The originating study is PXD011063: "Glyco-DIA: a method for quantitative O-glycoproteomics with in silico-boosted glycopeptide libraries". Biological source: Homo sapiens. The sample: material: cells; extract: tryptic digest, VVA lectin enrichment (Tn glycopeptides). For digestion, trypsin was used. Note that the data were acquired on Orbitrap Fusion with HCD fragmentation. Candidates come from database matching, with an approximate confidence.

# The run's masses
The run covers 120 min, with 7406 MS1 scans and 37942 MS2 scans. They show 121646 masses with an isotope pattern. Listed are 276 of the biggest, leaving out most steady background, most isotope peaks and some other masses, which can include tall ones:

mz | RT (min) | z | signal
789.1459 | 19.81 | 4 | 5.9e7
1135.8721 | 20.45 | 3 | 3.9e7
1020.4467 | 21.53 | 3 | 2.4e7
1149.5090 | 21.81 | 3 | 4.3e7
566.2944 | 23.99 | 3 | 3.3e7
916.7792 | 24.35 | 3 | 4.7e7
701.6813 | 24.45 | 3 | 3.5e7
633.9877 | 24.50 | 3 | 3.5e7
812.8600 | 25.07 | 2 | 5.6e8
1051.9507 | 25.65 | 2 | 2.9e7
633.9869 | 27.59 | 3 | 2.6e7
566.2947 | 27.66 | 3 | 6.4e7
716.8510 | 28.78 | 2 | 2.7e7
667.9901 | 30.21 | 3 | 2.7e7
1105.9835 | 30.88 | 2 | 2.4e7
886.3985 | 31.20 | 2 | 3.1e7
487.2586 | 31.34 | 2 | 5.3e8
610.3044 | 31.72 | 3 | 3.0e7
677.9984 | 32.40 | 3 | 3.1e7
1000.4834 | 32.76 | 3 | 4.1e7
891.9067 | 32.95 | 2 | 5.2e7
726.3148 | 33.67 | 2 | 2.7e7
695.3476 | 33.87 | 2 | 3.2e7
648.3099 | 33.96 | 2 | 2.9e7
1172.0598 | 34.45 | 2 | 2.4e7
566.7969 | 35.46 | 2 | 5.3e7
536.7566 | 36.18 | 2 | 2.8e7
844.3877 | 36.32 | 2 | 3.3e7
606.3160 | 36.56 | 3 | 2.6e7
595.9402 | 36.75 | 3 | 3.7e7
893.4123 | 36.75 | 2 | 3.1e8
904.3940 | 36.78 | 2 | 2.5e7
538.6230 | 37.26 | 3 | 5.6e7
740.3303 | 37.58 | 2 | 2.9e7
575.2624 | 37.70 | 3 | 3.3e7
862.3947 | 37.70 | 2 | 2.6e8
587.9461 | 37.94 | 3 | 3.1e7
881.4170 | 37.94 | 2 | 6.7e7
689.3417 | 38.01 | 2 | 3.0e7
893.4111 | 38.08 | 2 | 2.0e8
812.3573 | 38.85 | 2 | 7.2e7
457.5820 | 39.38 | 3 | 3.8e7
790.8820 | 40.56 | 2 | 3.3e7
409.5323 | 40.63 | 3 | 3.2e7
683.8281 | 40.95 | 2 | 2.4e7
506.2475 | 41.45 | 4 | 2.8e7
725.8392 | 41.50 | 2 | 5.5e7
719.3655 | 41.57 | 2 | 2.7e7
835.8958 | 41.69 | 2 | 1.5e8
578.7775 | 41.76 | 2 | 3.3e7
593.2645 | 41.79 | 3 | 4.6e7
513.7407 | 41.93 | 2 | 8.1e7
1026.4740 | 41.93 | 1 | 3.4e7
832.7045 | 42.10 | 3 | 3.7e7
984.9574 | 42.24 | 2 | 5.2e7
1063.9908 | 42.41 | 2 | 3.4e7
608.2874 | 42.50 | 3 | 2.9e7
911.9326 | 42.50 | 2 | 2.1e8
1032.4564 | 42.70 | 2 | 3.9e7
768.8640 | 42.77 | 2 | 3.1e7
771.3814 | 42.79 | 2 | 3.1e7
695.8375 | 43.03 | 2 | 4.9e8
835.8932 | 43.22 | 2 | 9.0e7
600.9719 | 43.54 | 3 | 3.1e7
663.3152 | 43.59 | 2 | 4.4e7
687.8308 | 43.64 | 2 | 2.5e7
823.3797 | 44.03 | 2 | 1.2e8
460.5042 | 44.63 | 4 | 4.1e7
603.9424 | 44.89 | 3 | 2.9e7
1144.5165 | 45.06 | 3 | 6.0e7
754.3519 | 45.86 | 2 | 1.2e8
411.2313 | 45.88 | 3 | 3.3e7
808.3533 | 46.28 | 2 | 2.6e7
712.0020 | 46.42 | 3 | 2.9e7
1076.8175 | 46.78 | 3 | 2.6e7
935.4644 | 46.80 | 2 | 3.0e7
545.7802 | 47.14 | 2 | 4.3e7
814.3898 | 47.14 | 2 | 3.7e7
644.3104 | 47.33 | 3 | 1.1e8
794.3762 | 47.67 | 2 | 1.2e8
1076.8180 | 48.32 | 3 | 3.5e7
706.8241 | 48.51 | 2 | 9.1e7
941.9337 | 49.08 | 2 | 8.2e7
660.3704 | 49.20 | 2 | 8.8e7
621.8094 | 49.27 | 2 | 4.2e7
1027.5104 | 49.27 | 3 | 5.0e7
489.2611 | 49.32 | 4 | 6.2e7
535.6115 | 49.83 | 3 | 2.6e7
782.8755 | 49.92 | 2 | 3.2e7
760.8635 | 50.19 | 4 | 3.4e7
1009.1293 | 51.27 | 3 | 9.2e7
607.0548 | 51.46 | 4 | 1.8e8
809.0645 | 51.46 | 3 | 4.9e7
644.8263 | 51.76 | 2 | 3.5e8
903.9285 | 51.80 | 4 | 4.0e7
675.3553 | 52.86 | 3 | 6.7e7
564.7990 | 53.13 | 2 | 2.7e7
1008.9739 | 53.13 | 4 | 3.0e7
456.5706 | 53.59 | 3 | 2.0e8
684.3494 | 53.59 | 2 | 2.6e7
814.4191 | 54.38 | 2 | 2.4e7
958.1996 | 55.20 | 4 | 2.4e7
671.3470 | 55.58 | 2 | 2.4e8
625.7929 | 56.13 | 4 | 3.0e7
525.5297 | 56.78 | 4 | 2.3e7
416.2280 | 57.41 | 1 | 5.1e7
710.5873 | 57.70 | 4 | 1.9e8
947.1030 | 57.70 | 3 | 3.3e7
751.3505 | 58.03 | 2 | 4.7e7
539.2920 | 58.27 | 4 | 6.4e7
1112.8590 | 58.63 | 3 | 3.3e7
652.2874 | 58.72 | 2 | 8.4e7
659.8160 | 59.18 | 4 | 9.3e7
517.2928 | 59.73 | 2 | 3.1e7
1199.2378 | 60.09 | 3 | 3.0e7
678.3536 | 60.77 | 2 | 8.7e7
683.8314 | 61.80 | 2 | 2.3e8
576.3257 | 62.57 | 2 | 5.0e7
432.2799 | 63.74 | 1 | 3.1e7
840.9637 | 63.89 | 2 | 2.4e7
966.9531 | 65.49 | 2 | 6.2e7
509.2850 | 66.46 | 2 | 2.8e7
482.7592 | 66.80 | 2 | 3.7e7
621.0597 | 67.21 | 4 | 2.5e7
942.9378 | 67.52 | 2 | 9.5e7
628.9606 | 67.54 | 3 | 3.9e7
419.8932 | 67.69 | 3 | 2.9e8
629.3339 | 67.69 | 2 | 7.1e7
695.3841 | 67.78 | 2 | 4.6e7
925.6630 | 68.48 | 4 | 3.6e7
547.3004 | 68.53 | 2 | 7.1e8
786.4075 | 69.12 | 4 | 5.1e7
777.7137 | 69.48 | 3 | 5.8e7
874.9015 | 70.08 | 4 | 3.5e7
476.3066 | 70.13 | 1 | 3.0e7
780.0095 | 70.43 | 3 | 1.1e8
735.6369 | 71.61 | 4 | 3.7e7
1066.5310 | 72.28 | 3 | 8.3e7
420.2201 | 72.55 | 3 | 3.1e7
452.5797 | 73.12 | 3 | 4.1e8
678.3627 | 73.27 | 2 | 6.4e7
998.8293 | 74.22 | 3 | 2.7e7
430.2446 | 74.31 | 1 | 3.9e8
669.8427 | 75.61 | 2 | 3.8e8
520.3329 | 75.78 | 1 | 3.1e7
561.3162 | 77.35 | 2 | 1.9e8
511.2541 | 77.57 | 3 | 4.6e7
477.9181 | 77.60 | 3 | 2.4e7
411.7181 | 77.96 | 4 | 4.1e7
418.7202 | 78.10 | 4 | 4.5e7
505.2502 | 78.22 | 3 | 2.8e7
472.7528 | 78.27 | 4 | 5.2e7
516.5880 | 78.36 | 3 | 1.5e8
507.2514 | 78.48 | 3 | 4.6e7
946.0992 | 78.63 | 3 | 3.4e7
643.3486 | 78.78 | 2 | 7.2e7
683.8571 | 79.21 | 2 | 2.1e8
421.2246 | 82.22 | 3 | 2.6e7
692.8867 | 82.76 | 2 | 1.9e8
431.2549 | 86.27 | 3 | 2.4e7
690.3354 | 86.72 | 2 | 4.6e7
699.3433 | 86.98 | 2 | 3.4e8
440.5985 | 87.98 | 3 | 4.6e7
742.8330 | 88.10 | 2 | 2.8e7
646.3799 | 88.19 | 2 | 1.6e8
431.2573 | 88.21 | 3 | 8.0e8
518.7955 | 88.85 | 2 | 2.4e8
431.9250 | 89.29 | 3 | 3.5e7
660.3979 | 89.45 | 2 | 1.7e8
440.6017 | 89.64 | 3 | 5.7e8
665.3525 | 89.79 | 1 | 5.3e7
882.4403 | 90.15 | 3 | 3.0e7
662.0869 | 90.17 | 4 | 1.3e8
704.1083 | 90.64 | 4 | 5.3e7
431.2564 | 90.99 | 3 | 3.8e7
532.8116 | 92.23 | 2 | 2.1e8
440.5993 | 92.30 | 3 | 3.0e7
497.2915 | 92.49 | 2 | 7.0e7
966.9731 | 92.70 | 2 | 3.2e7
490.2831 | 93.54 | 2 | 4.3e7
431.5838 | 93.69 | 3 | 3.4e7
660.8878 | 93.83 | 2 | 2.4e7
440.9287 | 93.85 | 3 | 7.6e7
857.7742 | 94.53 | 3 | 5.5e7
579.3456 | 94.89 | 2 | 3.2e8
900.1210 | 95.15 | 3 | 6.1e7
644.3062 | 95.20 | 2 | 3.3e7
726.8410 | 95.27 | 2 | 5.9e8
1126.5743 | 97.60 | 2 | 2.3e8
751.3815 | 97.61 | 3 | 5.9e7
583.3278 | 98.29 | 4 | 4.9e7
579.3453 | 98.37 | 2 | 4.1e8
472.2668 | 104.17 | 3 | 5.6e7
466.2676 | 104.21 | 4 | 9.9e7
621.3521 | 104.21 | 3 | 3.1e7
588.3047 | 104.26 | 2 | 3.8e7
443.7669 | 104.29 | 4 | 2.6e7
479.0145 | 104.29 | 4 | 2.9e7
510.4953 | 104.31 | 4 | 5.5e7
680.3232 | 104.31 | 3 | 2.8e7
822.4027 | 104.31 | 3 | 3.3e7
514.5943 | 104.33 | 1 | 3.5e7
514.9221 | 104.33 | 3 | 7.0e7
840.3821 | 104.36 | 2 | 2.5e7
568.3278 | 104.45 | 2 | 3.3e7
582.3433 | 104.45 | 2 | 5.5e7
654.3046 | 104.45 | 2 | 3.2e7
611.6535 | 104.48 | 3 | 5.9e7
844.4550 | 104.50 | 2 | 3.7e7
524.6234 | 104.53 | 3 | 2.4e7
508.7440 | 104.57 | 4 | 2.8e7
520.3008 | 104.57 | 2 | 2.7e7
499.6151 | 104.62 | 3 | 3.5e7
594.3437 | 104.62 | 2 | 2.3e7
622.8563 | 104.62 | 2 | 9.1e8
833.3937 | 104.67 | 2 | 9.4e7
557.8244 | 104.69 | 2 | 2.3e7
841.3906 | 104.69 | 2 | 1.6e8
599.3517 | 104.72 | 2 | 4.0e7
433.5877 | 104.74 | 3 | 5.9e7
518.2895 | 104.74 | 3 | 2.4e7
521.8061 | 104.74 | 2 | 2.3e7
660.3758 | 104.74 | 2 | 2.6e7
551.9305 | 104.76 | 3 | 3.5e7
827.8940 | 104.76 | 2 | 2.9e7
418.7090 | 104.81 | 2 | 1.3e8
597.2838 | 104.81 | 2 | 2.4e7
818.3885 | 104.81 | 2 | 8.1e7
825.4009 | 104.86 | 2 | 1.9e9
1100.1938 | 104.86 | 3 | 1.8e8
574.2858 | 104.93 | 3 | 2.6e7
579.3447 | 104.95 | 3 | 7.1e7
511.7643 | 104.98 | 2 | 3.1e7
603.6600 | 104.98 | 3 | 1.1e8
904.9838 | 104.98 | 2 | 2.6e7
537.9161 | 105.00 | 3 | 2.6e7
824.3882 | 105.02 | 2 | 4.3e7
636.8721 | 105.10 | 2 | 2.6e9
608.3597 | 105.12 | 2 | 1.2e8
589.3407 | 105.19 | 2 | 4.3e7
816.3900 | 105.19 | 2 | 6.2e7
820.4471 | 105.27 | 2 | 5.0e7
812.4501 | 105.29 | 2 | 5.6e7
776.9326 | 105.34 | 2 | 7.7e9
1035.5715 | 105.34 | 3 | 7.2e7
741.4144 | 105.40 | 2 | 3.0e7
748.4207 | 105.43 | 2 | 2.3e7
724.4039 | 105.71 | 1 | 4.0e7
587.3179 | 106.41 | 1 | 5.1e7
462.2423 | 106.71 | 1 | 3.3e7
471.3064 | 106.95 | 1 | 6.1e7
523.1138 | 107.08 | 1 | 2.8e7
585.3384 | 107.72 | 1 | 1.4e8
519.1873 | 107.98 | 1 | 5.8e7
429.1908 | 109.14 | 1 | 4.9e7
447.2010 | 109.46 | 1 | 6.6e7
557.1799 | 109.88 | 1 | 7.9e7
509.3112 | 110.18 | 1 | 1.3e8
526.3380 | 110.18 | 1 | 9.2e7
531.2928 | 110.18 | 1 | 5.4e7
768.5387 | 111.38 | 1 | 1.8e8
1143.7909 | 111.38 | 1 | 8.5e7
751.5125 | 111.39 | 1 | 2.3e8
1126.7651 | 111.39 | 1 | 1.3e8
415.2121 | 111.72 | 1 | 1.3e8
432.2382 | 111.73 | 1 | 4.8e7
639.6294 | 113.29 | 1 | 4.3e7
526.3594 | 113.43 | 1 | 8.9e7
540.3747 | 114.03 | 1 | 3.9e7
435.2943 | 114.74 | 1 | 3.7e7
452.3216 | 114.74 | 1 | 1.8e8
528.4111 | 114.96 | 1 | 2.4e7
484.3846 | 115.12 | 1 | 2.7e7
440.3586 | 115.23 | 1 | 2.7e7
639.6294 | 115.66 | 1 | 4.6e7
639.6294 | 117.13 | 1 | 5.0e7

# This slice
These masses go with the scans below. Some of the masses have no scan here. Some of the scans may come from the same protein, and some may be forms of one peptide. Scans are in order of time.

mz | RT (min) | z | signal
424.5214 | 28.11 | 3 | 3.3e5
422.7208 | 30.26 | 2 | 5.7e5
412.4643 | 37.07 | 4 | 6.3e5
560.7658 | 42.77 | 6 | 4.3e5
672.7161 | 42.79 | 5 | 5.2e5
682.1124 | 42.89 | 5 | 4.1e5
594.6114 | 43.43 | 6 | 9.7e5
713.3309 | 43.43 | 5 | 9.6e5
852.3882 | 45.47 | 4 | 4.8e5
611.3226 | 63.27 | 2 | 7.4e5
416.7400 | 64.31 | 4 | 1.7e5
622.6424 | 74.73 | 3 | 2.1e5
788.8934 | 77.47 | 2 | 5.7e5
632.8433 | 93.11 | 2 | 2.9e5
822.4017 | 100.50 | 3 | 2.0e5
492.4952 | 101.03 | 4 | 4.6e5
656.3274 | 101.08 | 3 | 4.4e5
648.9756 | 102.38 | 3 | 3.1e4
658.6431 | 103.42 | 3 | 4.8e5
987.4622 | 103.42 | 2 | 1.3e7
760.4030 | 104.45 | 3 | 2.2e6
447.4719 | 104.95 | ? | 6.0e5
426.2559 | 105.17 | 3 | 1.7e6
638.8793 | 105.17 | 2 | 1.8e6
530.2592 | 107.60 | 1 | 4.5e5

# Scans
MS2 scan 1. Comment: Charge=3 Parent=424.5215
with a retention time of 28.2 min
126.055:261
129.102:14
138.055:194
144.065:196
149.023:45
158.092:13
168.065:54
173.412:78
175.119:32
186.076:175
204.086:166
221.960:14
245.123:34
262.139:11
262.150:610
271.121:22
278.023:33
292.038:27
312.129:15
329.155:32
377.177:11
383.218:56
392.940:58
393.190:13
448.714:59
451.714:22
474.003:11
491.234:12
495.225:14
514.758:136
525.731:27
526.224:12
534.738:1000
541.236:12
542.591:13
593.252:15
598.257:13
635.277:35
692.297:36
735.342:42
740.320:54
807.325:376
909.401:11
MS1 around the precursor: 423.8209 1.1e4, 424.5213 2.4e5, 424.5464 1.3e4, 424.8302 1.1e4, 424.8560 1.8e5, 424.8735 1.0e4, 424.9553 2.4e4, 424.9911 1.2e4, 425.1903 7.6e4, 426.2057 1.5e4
Interpretation: GDRFSEDSR with O-linked sugar of composition HexNAc1 (+203.079 Da); the site is not settled (confidence 0.90)
Peak identities: HexNAc fragment (138.055), HexNAc fragment (144.065), y1-NH3 (158.092), HexNAc-2H2O (168.065), y1 (175.119), HexNAc-H2O (186.076), HexNAc (204.086), y2-NH3 (245.123), y2 (262.150), b3-NH3 (312.129), b3 (329.155), y3 (377.177), y7²⁺ (448.714), Y0²⁺ (534.738), y5 (593.252), b6 (692.297), y6 (740.320), b7 (807.325)

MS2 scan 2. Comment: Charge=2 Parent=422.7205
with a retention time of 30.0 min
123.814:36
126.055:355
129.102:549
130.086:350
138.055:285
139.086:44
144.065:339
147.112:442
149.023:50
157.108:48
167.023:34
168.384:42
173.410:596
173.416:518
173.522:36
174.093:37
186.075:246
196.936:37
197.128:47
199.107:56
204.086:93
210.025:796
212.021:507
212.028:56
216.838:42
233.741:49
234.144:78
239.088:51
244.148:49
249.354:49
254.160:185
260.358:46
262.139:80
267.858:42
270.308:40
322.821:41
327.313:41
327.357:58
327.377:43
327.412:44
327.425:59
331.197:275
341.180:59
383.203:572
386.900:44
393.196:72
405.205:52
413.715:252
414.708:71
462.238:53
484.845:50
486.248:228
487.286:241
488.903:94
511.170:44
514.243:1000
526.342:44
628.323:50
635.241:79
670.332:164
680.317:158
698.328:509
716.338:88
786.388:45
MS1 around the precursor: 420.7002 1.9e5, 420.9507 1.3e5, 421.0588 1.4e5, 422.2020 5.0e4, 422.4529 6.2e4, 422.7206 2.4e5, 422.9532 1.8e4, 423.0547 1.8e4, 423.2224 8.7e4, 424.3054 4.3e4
Interpretation: RPEMPSK (confidence 0.99)
Peak identities: y1-H2O (129.102), y1-NH3 (130.086), y1 (147.112), y2 (234.144), b2 (254.160), y3 (331.197), b3 (383.203), prec-H2O²⁺ (413.715), y4 (462.238), a4 (486.248), b4 (514.243), a6 (670.332), b6-H2O (680.317), b6 (698.328)

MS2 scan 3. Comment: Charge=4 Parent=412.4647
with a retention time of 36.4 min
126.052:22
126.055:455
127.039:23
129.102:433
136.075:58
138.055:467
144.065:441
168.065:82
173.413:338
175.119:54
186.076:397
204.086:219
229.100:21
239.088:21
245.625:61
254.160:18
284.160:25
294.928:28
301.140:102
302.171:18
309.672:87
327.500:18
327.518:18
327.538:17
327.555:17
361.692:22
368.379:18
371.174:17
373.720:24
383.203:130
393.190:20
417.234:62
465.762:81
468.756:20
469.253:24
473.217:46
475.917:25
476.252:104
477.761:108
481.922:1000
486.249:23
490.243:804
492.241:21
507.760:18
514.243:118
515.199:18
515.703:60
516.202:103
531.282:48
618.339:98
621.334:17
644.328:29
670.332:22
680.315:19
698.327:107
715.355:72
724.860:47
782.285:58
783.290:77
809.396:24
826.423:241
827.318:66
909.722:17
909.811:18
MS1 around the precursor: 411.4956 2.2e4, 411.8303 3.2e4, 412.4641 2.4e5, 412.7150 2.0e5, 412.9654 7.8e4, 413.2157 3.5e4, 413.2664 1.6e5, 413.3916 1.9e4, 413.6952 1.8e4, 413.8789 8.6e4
Interpretation: RPEMPSKKPMSR plus O-linked sugar of composition HexNAc1 (+203.079 Da), site not determined (confidence 0.90)
Peak identities: HexNAc fragment (138.055), HexNAc fragment (144.065), HexNAc-2H2O (168.065), y1 (175.119), HexNAc-H2O (186.076), HexNAc (204.086), internal MP (229.100), y4²⁺ (245.625), b2 (254.160), y5²⁺ (309.672), Y0⁴⁺ (361.692), y6²⁺ (373.720), b3 (383.203), y3 (393.190), y7²⁺ (417.234), y8²⁺ (465.762), b8-H2O²⁺ (468.756), b8-NH3²⁺ (469.253), y4-NH3 (473.217), b8²⁺ (477.761), Y0³⁺ (481.922), a4 (486.249), y4 (490.243), b4 (514.243), y9²⁺ (531.282), y5 (618.339), y11²⁺ (644.328), a6 (670.332), b6-H2O (680.315), b6 (698.327), b7-NH3 (809.396), b7 (826.423)

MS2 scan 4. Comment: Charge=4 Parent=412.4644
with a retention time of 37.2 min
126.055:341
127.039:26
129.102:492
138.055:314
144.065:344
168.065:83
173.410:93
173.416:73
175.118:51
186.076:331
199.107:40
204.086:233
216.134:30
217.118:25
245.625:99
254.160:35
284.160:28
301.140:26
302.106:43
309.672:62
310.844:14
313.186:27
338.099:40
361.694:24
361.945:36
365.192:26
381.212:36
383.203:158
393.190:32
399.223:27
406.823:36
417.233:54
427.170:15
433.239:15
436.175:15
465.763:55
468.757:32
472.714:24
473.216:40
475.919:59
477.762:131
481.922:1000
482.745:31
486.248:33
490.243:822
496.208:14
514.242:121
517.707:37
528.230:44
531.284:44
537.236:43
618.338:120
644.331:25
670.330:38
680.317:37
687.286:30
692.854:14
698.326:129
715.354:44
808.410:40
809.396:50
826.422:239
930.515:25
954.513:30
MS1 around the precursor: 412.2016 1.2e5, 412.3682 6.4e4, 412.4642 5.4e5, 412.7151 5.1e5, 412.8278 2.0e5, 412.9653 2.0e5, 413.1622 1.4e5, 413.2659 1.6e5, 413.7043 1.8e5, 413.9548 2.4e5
Interpretation: RPEMPSKKPMSR with O-linked sugar of composition HexNAc1 (+203.079 Da) (unlocalised) (confidence 0.90)
Peak identities: HexNAc fragment (138.055), HexNAc fragment (144.065), HexNAc-2H2O (168.065), y1 (175.118), HexNAc-H2O (186.076), HexNAc (204.086), internal SK (216.134), y4²⁺ (245.625), b2 (254.160), y5²⁺ (309.672), y8³⁺ (310.844), internal PSK (313.186), Y0⁴⁺ (361.694), Y0⁴⁺ iso1 (361.945), b3-H2O (365.192), b3 (383.203), y3 (393.190), y7²⁺ (417.233), y8²⁺ (465.763), b8-H2O²⁺ (468.757), y4-NH3 (473.216), b8²⁺ (477.762), Y0³⁺ (481.922), a4 (486.248), y4 (490.243), b4 (514.242), y9²⁺ (531.284), y5 (618.338), y11²⁺ (644.331), a6 (670.330), b6-H2O (680.317), b6 (698.326), b7-H2O (808.410), b7-NH3 (809.396), b7 (826.422), y8 (930.515), b8 (954.513)

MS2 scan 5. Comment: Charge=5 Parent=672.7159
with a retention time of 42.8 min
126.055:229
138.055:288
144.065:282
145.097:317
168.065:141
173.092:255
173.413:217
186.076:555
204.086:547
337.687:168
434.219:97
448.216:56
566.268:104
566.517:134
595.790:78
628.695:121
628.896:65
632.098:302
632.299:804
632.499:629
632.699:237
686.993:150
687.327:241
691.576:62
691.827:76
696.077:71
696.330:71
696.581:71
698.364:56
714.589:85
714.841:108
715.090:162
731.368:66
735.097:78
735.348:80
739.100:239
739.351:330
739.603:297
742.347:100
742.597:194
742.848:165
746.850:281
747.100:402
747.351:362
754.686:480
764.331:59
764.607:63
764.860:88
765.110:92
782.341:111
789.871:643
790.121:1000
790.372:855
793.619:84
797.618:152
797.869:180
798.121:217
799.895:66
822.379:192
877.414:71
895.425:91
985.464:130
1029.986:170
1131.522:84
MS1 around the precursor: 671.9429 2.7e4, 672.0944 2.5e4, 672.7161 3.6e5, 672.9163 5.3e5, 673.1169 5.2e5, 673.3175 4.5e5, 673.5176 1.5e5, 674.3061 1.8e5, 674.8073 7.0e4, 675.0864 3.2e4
Interpretation: not identified

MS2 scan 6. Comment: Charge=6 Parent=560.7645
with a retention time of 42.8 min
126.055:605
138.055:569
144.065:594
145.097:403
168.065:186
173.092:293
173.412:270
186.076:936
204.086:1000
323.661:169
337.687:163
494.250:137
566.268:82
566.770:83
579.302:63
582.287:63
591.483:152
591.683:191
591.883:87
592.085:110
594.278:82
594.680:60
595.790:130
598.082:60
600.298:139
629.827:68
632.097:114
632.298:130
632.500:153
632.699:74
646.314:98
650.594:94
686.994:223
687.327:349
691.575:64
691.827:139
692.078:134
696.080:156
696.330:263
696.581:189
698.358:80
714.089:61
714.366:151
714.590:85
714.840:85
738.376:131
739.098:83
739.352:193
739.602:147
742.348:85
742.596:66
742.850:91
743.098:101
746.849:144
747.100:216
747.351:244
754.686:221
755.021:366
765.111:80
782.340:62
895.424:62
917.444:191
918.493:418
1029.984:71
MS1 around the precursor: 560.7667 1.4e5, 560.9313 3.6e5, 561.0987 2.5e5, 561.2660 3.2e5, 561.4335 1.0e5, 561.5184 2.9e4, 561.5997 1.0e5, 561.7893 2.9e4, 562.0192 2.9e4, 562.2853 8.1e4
Interpretation: no reliable match

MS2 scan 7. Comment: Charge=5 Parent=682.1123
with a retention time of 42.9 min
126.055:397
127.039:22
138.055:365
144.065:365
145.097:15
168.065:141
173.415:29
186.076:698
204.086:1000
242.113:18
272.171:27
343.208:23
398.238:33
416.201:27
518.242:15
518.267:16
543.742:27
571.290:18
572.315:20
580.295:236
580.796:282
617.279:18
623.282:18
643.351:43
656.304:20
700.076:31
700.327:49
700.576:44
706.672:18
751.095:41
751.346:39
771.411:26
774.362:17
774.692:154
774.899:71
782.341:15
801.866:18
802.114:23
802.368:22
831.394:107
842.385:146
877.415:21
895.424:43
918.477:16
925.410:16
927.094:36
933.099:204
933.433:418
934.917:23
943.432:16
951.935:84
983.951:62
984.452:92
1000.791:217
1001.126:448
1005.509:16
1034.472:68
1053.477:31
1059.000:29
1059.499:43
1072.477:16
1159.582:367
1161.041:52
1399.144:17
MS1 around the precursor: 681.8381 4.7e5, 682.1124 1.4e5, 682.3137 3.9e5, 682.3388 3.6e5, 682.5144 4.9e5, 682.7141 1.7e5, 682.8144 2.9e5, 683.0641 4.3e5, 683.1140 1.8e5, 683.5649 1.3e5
Interpretation: not identified

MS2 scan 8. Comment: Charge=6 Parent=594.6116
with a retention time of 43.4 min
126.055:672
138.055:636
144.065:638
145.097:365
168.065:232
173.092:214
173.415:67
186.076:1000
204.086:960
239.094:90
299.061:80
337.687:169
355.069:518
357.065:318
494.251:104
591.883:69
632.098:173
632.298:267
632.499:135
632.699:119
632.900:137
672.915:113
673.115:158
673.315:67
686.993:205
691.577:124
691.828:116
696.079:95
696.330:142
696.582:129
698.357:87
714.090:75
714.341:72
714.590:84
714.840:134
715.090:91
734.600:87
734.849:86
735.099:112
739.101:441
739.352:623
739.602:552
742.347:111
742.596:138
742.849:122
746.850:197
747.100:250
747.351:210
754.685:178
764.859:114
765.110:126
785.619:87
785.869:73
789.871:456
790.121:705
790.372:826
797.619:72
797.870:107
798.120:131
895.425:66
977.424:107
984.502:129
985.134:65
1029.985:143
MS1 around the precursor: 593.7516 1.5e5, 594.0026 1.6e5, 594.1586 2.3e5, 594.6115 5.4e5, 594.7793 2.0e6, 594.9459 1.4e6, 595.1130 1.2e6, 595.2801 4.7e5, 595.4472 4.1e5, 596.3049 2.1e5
Interpretation: unknown

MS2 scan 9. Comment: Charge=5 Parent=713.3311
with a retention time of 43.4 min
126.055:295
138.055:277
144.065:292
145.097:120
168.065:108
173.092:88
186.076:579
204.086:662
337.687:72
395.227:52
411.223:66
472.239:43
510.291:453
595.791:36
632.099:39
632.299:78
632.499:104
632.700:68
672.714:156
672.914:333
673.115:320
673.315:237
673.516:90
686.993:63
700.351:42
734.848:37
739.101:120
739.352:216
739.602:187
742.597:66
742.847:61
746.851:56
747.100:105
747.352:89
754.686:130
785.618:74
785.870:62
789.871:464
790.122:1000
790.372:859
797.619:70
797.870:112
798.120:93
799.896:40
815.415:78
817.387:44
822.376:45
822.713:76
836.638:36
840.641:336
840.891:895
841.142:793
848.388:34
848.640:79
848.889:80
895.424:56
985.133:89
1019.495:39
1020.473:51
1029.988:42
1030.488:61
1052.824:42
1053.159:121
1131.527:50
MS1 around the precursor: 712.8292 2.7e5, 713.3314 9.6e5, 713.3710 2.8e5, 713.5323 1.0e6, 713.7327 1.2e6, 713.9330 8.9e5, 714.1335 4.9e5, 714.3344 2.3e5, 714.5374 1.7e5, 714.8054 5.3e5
Interpretation: no peptide assigned

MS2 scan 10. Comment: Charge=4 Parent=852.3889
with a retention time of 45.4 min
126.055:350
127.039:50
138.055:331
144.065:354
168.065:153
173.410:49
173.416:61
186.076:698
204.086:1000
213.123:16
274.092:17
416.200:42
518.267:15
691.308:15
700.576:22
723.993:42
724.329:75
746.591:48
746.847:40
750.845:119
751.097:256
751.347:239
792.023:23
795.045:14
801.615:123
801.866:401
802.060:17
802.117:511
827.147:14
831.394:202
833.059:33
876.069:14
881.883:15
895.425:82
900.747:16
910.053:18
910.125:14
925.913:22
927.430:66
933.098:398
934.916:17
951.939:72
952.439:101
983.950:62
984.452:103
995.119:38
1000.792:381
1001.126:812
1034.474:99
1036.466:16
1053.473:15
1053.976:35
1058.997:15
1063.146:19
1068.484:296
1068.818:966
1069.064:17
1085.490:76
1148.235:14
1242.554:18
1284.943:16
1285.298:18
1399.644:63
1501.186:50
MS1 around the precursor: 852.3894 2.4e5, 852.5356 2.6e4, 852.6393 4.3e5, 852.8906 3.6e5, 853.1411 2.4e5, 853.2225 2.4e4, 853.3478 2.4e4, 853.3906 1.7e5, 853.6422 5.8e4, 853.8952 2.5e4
Interpretation: not identified

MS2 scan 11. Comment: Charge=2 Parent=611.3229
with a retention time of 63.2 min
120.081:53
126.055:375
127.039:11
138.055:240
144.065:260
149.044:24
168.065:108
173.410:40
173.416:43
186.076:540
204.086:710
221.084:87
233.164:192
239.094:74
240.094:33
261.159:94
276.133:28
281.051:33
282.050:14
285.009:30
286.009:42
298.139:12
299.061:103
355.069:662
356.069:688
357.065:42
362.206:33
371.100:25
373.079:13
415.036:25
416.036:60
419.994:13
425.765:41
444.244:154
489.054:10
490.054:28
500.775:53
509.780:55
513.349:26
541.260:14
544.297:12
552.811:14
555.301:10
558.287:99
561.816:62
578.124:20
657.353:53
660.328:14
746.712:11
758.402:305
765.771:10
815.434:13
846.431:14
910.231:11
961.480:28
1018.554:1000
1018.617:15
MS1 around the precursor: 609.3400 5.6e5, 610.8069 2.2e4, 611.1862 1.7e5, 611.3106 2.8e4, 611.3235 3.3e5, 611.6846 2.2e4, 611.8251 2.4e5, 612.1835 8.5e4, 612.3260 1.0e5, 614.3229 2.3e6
Interpretation: FIT[Glycan:O-HexNAc1]VNPAEK (confidence 0.90)
Peak identities: immonium F (120.081), HexNAc fragment (138.055), HexNAc fragment (144.065), HexNAc-2H2O (168.065), HexNAc-H2O (186.076), HexNAc (204.086), a2 (233.164), b2 (261.159), internal PAE (298.139), b3 (362.206), y4 (444.244), Y0²⁺ (509.780), y5-NH3 (541.260), y5 (558.287), y6 (657.353), y7 (758.402), Y0 (1018.554)

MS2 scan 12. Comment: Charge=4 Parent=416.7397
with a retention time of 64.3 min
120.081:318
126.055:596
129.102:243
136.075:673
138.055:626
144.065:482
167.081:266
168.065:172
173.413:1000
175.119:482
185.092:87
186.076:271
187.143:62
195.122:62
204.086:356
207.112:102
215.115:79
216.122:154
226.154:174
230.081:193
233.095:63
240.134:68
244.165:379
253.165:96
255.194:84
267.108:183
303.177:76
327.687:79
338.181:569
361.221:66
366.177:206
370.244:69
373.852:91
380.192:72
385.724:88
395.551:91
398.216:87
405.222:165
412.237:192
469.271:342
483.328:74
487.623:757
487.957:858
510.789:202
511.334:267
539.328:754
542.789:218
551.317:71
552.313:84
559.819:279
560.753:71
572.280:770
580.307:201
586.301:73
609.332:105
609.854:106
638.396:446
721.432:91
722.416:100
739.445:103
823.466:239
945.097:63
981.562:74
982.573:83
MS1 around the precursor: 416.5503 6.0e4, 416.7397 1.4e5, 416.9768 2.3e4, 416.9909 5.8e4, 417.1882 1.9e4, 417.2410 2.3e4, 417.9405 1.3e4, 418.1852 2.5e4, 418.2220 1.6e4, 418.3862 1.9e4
Interpretation: IRPTAVTLEHVPK, carrying O-linked sugar of composition HexNAc1 (+203.079 Da) at an undetermined site (confidence 0.90)
Peak identities: y1-H2O (129.102), HexNAc fragment (138.055), HexNAc fragment (144.065), HexNAc-2H2O (168.065), b3-H2O²⁺ (175.119), HexNAc-H2O (186.076), HexNAc (204.086), y2-H2O (226.154), y2 (244.165), b2-NH3 (253.165), b7-H2O²⁺ (361.221), internal EHV (366.177), internal LEH (380.192), y7²⁺ (412.237), Y0³⁺ (487.623), Y0³⁺ iso1 (487.957), a5 (511.334), b5 (539.328), b10²⁺ (559.819), y5 (609.332), b6 (638.396), b7-H2O (721.432), y6 (722.416), b7 (739.445), y7 (823.466), b9 (981.562), b9 iso1 (982.573)

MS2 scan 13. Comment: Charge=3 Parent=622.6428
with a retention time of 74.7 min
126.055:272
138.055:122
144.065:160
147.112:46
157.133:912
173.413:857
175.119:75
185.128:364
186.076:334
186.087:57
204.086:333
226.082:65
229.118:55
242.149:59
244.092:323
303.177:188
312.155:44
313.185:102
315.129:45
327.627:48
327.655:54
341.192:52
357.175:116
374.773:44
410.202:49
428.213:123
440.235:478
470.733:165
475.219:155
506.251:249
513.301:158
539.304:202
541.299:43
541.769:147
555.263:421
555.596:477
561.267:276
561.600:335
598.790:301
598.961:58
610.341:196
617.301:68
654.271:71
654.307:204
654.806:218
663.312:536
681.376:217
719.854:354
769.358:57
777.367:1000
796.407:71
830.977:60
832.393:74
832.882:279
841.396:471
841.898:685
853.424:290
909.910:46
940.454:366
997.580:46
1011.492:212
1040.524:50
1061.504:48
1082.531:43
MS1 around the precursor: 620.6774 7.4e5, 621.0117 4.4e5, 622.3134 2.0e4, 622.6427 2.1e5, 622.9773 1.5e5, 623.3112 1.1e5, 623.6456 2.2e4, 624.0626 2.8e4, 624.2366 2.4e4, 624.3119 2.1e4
Interpretation: ALQDLENAASGDAAVHQR (confidence 0.99)
Peak identities: a2 (157.133), y1 (175.119), b2 (185.128), internal NA (186.087), internal DL (229.118), internal LQ (242.149), internal QD (244.092), y2 (303.177), b3 (313.185), internal ENA (315.129), y6²⁺ (341.192), internal LQD (357.175), b4-H2O (410.202), b4 (428.213), y3 (440.235), y9²⁺ (470.733), y10²⁺ (506.251), a5 (513.301), y4 (539.304), b5 (541.299), y11²⁺ (541.769), y16³⁺ (561.267), y16³⁺ iso1 (561.600), y12²⁺ (598.790), y17³⁺ (598.961), y5 (610.341), y13-H2O²⁺ (654.307), y13-H2O²⁺ iso1 (654.806), y13²⁺ (663.312), y6 (681.376), y14²⁺ (719.854), y15²⁺ (777.367), y7 (796.407), y16-H2O²⁺ (832.393), y16-NH3²⁺ (832.882), y16²⁺ (841.396), y16²⁺ iso1 (841.898), y8 (853.424), y9 (940.454), y10 (1011.492), y11 (1082.531)

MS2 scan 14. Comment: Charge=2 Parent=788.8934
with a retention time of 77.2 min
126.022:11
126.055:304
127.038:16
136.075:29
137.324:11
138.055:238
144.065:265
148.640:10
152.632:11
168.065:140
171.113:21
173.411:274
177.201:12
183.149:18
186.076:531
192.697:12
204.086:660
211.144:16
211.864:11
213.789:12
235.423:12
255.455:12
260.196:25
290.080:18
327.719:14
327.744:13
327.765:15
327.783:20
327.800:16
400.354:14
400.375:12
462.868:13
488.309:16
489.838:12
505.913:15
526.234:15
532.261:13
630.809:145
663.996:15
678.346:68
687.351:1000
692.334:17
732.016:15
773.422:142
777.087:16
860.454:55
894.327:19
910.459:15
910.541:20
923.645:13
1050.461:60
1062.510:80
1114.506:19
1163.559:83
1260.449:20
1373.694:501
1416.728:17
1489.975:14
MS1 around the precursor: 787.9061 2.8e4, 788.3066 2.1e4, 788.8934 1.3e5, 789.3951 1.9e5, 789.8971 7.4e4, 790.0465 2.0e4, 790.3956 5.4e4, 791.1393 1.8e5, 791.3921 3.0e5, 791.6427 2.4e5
Interpretation: LPTSDSPGMVELK plus O-linked sugar of composition HexNAc1 (+203.079 Da), site not determined (confidence 0.90)
Peak identities: HexNAc fragment (138.055), HexNAc fragment (144.065), HexNAc-2H2O (168.065), a2 (183.149), HexNAc-H2O (186.076), HexNAc (204.086), b2 (211.144), y2 (260.196), y4 (488.309), y12²⁺ (630.809), Y0²⁺ (687.351), y7 (773.422), y8 (860.454), y10 (1062.510), b11 (1114.506), y11 (1163.559), Y0 (1373.694)

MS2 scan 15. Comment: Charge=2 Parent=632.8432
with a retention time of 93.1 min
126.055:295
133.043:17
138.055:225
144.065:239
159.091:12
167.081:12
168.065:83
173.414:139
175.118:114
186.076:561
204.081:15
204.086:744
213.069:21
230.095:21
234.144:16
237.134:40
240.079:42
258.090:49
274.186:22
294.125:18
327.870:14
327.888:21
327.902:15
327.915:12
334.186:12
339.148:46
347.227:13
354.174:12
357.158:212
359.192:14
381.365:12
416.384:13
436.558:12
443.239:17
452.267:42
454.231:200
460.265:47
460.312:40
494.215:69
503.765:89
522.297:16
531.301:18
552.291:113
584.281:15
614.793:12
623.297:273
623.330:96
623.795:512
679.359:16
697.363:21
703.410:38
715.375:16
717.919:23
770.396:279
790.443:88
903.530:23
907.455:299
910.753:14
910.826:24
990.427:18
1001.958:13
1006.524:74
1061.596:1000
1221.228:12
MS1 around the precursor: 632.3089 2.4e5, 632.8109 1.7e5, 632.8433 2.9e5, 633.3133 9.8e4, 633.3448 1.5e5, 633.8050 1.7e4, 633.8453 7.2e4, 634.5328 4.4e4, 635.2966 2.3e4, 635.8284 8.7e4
Interpretation: GTLSGWILSK + O-linked sugar of composition HexNAc1 (+203.079 Da) (site open) (confidence 0.90)
Peak identities: HexNAc fragment (138.055), HexNAc fragment (144.065), immonium W (159.091), HexNAc-2H2O (168.065), HexNAc-H2O (186.076), HexNAc (204.086), y2 (234.144), y3 (347.227), b4 (359.192), y8²⁺ (452.267), y4 (460.312), Y0²⁺ (531.301), b6-H2O (584.281), b7-H2O (697.363), y6 (703.410), b7 (715.375), y7 (790.443), y8 (903.530), Y0 (1061.596)

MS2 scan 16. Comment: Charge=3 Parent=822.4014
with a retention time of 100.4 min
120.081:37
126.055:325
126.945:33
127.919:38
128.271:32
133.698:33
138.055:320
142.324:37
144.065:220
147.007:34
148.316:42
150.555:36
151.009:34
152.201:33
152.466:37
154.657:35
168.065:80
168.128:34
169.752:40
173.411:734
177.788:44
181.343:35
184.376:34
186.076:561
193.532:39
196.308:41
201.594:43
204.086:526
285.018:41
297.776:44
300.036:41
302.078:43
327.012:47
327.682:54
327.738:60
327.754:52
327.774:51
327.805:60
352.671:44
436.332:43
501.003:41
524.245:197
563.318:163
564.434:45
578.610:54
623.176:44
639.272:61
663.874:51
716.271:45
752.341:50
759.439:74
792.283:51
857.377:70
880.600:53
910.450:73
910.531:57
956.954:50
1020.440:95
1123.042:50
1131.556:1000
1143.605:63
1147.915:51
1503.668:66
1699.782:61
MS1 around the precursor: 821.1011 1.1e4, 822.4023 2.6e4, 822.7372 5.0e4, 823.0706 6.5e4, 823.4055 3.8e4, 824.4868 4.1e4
Interpretation: unknown

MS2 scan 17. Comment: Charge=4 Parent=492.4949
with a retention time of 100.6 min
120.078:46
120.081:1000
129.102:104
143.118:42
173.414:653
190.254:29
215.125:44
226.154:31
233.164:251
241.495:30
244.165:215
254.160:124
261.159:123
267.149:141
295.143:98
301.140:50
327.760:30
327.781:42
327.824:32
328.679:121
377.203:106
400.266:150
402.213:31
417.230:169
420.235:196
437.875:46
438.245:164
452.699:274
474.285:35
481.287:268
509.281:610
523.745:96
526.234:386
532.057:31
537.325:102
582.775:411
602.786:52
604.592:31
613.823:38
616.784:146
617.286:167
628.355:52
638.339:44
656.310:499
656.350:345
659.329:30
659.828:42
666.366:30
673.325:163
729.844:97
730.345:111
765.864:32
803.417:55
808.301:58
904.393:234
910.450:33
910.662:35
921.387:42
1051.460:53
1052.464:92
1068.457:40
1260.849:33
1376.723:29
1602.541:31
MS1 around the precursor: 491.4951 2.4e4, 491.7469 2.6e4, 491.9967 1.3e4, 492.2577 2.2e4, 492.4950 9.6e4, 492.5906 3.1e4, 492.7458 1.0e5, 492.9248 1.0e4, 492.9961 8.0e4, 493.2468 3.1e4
Interpretation: RPPSAFFLFC[Trioxidation]SEHRPK (confidence 0.90)
Peak identities: immonium F (120.081), y1-H2O (129.102), y2-H2O (226.154), internal FL-CO (233.164), y2 (244.165), b2 (254.160), internal FL (261.159), internal FF-CO (267.149), internal FF (295.143), b6²⁺ (328.679), y6²⁺ (377.203), y3 (400.266), b7²⁺ (402.213), b4-H2O (420.235), y10³⁺ (437.875), b4 (438.245), y7²⁺ (452.699), a5 (481.287), b5 (509.281), y8²⁺ (526.234), y4 (537.325), y9²⁺ (582.775), a6 (628.355), b6-H2O (638.339), y10²⁺ (656.310), b6 (656.350), y5 (666.366), y11²⁺ (729.844), y11²⁺ iso1 (730.345), b7 (803.417), y7 (904.393), y8 (1051.460)

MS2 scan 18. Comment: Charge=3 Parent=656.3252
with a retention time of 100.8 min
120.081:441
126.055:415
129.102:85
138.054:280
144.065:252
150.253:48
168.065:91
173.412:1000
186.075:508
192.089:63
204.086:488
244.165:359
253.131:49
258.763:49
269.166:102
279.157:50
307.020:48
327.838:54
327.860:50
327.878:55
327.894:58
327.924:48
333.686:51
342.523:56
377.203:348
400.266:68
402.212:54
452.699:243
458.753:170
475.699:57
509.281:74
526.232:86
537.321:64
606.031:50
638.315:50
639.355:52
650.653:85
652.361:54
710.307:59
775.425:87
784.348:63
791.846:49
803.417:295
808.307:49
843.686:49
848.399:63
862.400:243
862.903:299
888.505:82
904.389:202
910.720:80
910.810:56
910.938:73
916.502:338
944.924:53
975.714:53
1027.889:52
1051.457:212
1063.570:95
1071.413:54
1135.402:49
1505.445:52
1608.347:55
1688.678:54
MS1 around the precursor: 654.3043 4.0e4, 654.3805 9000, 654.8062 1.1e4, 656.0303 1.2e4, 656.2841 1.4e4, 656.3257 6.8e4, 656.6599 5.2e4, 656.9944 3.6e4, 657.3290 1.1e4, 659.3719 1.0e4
The same neutral mass as scan 17, in a different charge state and at about the same time. Shared peaks include that scan's y2, y3, y4, y6²⁺, y7, y7²⁺, y8 and y8²⁺.
Interpretation: RPPSAFFLFC[Trioxidation]SEHRPK (confidence 0.90)
Peak identities: immonium F (120.081), y1-H2O (129.102), y2 (244.165), y4²⁺ (269.166), y5²⁺ (333.686), y6²⁺ (377.203), y3 (400.266), b7²⁺ (402.212), y7²⁺ (452.699), b8²⁺ (458.753), b5 (509.281), y8²⁺ (526.232), y4 (537.321), prec-NH3³⁺ (650.653), a7 (775.425), b13²⁺ (784.348), b7 (803.417), y14-H2O²⁺ (848.399), b14²⁺ (862.400), b14²⁺ iso1 (862.903), a8 (888.505), y7 (904.389), b8 (916.502), y8 (1051.457), b9 (1063.570)

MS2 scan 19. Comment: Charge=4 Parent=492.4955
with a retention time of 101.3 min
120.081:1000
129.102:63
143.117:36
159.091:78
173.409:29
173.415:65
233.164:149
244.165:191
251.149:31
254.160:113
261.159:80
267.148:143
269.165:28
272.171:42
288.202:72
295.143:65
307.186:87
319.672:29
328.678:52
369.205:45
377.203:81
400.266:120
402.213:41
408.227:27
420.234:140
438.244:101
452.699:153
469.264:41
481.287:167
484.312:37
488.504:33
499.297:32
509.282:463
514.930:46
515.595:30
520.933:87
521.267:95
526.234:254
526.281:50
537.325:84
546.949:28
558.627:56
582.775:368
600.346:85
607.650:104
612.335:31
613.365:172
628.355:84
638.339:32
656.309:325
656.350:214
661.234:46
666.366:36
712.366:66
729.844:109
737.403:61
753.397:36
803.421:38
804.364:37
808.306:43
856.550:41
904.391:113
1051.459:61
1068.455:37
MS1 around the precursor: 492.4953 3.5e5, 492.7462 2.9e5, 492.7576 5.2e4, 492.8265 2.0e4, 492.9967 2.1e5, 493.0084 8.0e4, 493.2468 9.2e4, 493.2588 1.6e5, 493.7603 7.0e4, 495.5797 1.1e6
The same neutral mass as scan 18, in a different charge state. Recurring here: that scan's y3, y4, y4²⁺, y6²⁺, y7, y7²⁺, y8 and y8²⁺.
Interpretation: RPPSAFFLFC[Trioxidation]SEHRPK (confidence 0.90)
Peak identities: immonium F (120.081), y1-H2O (129.102), internal FL-CO (233.164), y2 (244.165), b2 (254.160), internal FL (261.159), internal FF-CO (267.148), y4²⁺ (269.165), internal FF (295.143), b6-H2O²⁺ (319.672), b6²⁺ (328.678), y6²⁺ (377.203), y3 (400.266), b7²⁺ (402.213), internal FFL (408.227), b4-H2O (420.234), b4 (438.244), y7²⁺ (452.699), a5 (481.287), b5 (509.282), y8²⁺ (526.234), y4 (537.325), y9²⁺ (582.775), a6 (628.355), b6-H2O (638.339), y10²⁺ (656.309), b6 (656.350), y5 (666.366), y11²⁺ (729.844), y6 (753.397), b7 (803.421), y7 (904.391), y8 (1051.459)

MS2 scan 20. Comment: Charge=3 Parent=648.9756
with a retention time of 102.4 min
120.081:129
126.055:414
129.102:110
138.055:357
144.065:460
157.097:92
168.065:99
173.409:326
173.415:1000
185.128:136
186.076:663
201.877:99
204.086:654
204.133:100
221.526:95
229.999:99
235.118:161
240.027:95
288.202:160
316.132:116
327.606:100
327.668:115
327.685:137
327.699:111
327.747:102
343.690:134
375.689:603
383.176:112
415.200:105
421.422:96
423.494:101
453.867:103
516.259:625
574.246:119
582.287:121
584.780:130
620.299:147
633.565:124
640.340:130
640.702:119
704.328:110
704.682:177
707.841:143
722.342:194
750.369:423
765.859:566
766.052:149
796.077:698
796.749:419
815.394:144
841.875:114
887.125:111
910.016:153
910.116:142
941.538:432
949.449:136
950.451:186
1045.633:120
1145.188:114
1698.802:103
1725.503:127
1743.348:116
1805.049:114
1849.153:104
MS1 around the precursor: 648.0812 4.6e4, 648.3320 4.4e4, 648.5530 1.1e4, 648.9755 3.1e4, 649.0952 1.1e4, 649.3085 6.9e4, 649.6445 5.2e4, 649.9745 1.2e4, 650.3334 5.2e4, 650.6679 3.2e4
Interpretation: SPMVSFGAVGFDPHPPM[Oxidation]R (confidence 0.90)
Peak identities: immonium F (120.081), a2 (157.097), b3 (316.132), y6-CH4SO²⁺ (343.690), y6²⁺ (375.689), b4 (415.200), y4 (516.259), y10²⁺ (584.780), y11²⁺ (620.299), y13²⁺ (722.342), y6 (750.369), y14²⁺ (765.859), y15²⁺ (815.394)

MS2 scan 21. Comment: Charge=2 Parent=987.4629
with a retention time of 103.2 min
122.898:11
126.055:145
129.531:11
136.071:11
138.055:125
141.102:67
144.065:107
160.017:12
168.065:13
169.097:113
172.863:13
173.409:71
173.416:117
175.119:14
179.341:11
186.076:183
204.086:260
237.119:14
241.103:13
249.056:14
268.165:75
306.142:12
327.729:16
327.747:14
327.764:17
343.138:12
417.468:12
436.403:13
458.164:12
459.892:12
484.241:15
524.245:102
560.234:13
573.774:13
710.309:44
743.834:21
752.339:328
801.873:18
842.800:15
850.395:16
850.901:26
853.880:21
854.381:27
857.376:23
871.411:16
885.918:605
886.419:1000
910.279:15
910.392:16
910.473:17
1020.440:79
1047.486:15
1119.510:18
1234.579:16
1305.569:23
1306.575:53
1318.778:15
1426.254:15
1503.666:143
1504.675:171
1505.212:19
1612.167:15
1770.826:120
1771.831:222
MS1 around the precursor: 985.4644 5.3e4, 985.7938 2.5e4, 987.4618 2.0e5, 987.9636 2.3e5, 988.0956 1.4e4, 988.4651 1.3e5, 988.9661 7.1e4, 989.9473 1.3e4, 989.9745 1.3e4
Interpretation: APVPTGEVYFADSFDR with O-linked sugar of composition HexNAc1 (+203.079 Da); the site is not settled (confidence 0.90)
Peak identities: HexNAc fragment (138.055), a2 (141.102), HexNAc fragment (144.065), HexNAc-2H2O (168.065), b2 (169.097), y1 (175.119), HexNAc-H2O (186.076), HexNAc (204.086), b3 (268.165), internal PTGEV (484.241), y4 (524.245), y6 (710.309), y13²⁺ (752.339), y14²⁺ (801.873), y15²⁺ (850.395), y15²⁺ iso1 (850.901), y7 (857.376), Y0²⁺ (885.918), Y0²⁺ iso1 (886.419), y8 (1020.440), y9 (1119.510), y11 (1305.569), y13 (1503.666), y13 iso1 (1504.675), Y0 (1770.826), Y0 iso1 (1771.831)

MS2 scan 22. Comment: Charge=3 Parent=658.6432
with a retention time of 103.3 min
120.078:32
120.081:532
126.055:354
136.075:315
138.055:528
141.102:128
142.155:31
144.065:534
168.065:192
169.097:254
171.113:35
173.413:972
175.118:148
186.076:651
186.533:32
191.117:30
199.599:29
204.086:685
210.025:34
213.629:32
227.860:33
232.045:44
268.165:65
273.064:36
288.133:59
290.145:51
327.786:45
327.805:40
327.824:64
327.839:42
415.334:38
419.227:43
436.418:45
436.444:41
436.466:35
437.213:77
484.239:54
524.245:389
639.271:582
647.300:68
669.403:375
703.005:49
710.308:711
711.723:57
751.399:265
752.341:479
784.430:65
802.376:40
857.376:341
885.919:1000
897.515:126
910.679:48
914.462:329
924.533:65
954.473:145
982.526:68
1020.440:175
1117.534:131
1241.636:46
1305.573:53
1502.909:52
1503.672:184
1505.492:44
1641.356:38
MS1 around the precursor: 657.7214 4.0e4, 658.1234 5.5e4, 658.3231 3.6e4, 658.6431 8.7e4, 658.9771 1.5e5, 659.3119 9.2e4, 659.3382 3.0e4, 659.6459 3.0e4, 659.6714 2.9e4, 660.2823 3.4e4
Interpretation: APVPTGEVYFADSFDR with O-linked sugar of composition HexNAc1 (+203.079 Da) (unlocalised) (confidence 0.90)
Peak identities: immonium F (120.081), immonium Y (136.075), HexNAc fragment (138.055), a2 (141.102), HexNAc fragment (144.065), HexNAc-2H2O (168.065), b2 (169.097), y1 (175.118), HexNAc-H2O (186.076), HexNAc (204.086), b3 (268.165), y2 (290.145), y3 (437.213), internal PTGEV (484.239), y4 (524.245), y5 (639.271), internal PTGEVY (647.300), y6 (710.308), b8 (751.399), y13²⁺ (752.341), y7 (857.376), Y0²⁺ (885.919), b9 (914.462), y8 (1020.440), y11 (1305.573), y13 (1503.672)

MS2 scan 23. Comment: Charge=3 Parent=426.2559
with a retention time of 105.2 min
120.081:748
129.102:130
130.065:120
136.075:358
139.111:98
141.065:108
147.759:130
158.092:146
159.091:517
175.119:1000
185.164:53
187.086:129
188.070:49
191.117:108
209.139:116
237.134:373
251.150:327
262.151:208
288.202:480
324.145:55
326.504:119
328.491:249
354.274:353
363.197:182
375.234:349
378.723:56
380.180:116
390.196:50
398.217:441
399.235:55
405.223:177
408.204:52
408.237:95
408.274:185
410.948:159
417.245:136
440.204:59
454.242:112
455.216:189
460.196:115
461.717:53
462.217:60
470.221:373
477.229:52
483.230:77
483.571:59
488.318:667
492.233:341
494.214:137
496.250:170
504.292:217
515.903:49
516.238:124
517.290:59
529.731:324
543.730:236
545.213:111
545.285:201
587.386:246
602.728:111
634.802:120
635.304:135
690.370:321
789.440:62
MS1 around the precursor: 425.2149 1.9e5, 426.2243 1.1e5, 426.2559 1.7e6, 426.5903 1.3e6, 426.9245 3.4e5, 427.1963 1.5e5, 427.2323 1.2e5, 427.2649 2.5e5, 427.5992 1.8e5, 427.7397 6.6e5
Interpretation: HVPAVWVLLSR (confidence 0.99)
Peak identities: y1-NH3 (158.092), immonium W (159.091), y1 (175.119), a2 (209.139), b2 (237.134), y2 (262.151), y3 (375.234), y6-NH3²⁺ (378.723), internal WVL (399.235), b4 (405.223), internal PAVW (454.242), y4 (488.318), b5 (504.292), y5 (587.386), b6 (690.370), b7 (789.440)

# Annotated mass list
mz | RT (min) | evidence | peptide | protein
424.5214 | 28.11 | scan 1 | GDRFSEDSR with O-linked sugar of composition HexNAc1 (+203.079 Da) (unlocalised) | PTPRG
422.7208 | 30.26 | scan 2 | RPEMPSK | PTPRG
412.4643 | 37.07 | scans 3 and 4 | RPEMPSKKPMSR, carrying O-linked sugar of composition HexNAc1 (+203.079 Da) at an undetermined site | PTPRG
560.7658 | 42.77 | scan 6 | unknown | -
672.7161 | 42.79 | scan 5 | unknown | -
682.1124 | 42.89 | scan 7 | unknown | -
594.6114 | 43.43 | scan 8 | unknown | -
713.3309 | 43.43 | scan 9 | unknown | -
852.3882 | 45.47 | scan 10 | unknown | -
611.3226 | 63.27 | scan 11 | FIT[Glycan:O-HexNAc1]VNPAEK | PTPRG
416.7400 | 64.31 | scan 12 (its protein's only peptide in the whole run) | IRPTAVTLEHVPK + O-linked sugar of composition HexNAc1 (+203.079 Da) (site open) | SUN2 (rests on one peptide)
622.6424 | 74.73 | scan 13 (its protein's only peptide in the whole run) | ALQDLENAASGDAAVHQR | RPRD1A (rests on one peptide)
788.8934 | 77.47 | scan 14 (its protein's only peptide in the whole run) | LPTSDSPGMVELK with O-linked sugar of composition HexNAc1 (+203.079 Da) (unlocalised) | GFY (rests on one peptide)
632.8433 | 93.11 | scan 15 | GTLSGWILSK with O-linked sugar of composition HexNAc1 (+203.079 Da); the site is not settled | CANX
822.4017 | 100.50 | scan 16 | unknown | -
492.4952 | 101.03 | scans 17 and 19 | RPPSAFFLFC[Trioxidation]SEHRPK | HMGB2
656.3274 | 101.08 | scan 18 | RPPSAFFLFC[Trioxidation]SEHRPK | HMGB2
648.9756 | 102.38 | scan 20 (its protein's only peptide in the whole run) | SPMVSFGAVGFDPHPPM[Oxidation]R | TLE3 (rests on one peptide)
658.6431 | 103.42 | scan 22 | APVPTGEVYFADSFDR with O-linked sugar of composition HexNAc1 (+203.079 Da); the site is not settled | CANX
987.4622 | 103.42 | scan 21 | APVPTGEVYFADSFDR, carrying O-linked sugar of composition HexNAc1 (+203.079 Da) at an undetermined site | CANX
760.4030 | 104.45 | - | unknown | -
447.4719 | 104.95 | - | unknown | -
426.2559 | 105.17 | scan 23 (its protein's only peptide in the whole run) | HVPAVWVLLSR | RPP25L (rests on one peptide)
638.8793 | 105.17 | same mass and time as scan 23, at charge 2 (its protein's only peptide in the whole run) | HVPAVWVLLSR | RPP25L (rests on one peptide)
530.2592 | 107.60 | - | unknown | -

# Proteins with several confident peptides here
- Scans 1, 2, 3, 4 and 11: 4 peptides of Receptor-type tyrosine-protein phosphatase gamma (PTPRG, P23470). These scans cover residues 692-721 of its 1445 residues.
- Scans 15, 21 and 22: 2 peptides of Calnexin (CANX, P27824). These scans cover residues 62-87 of its 592 residues.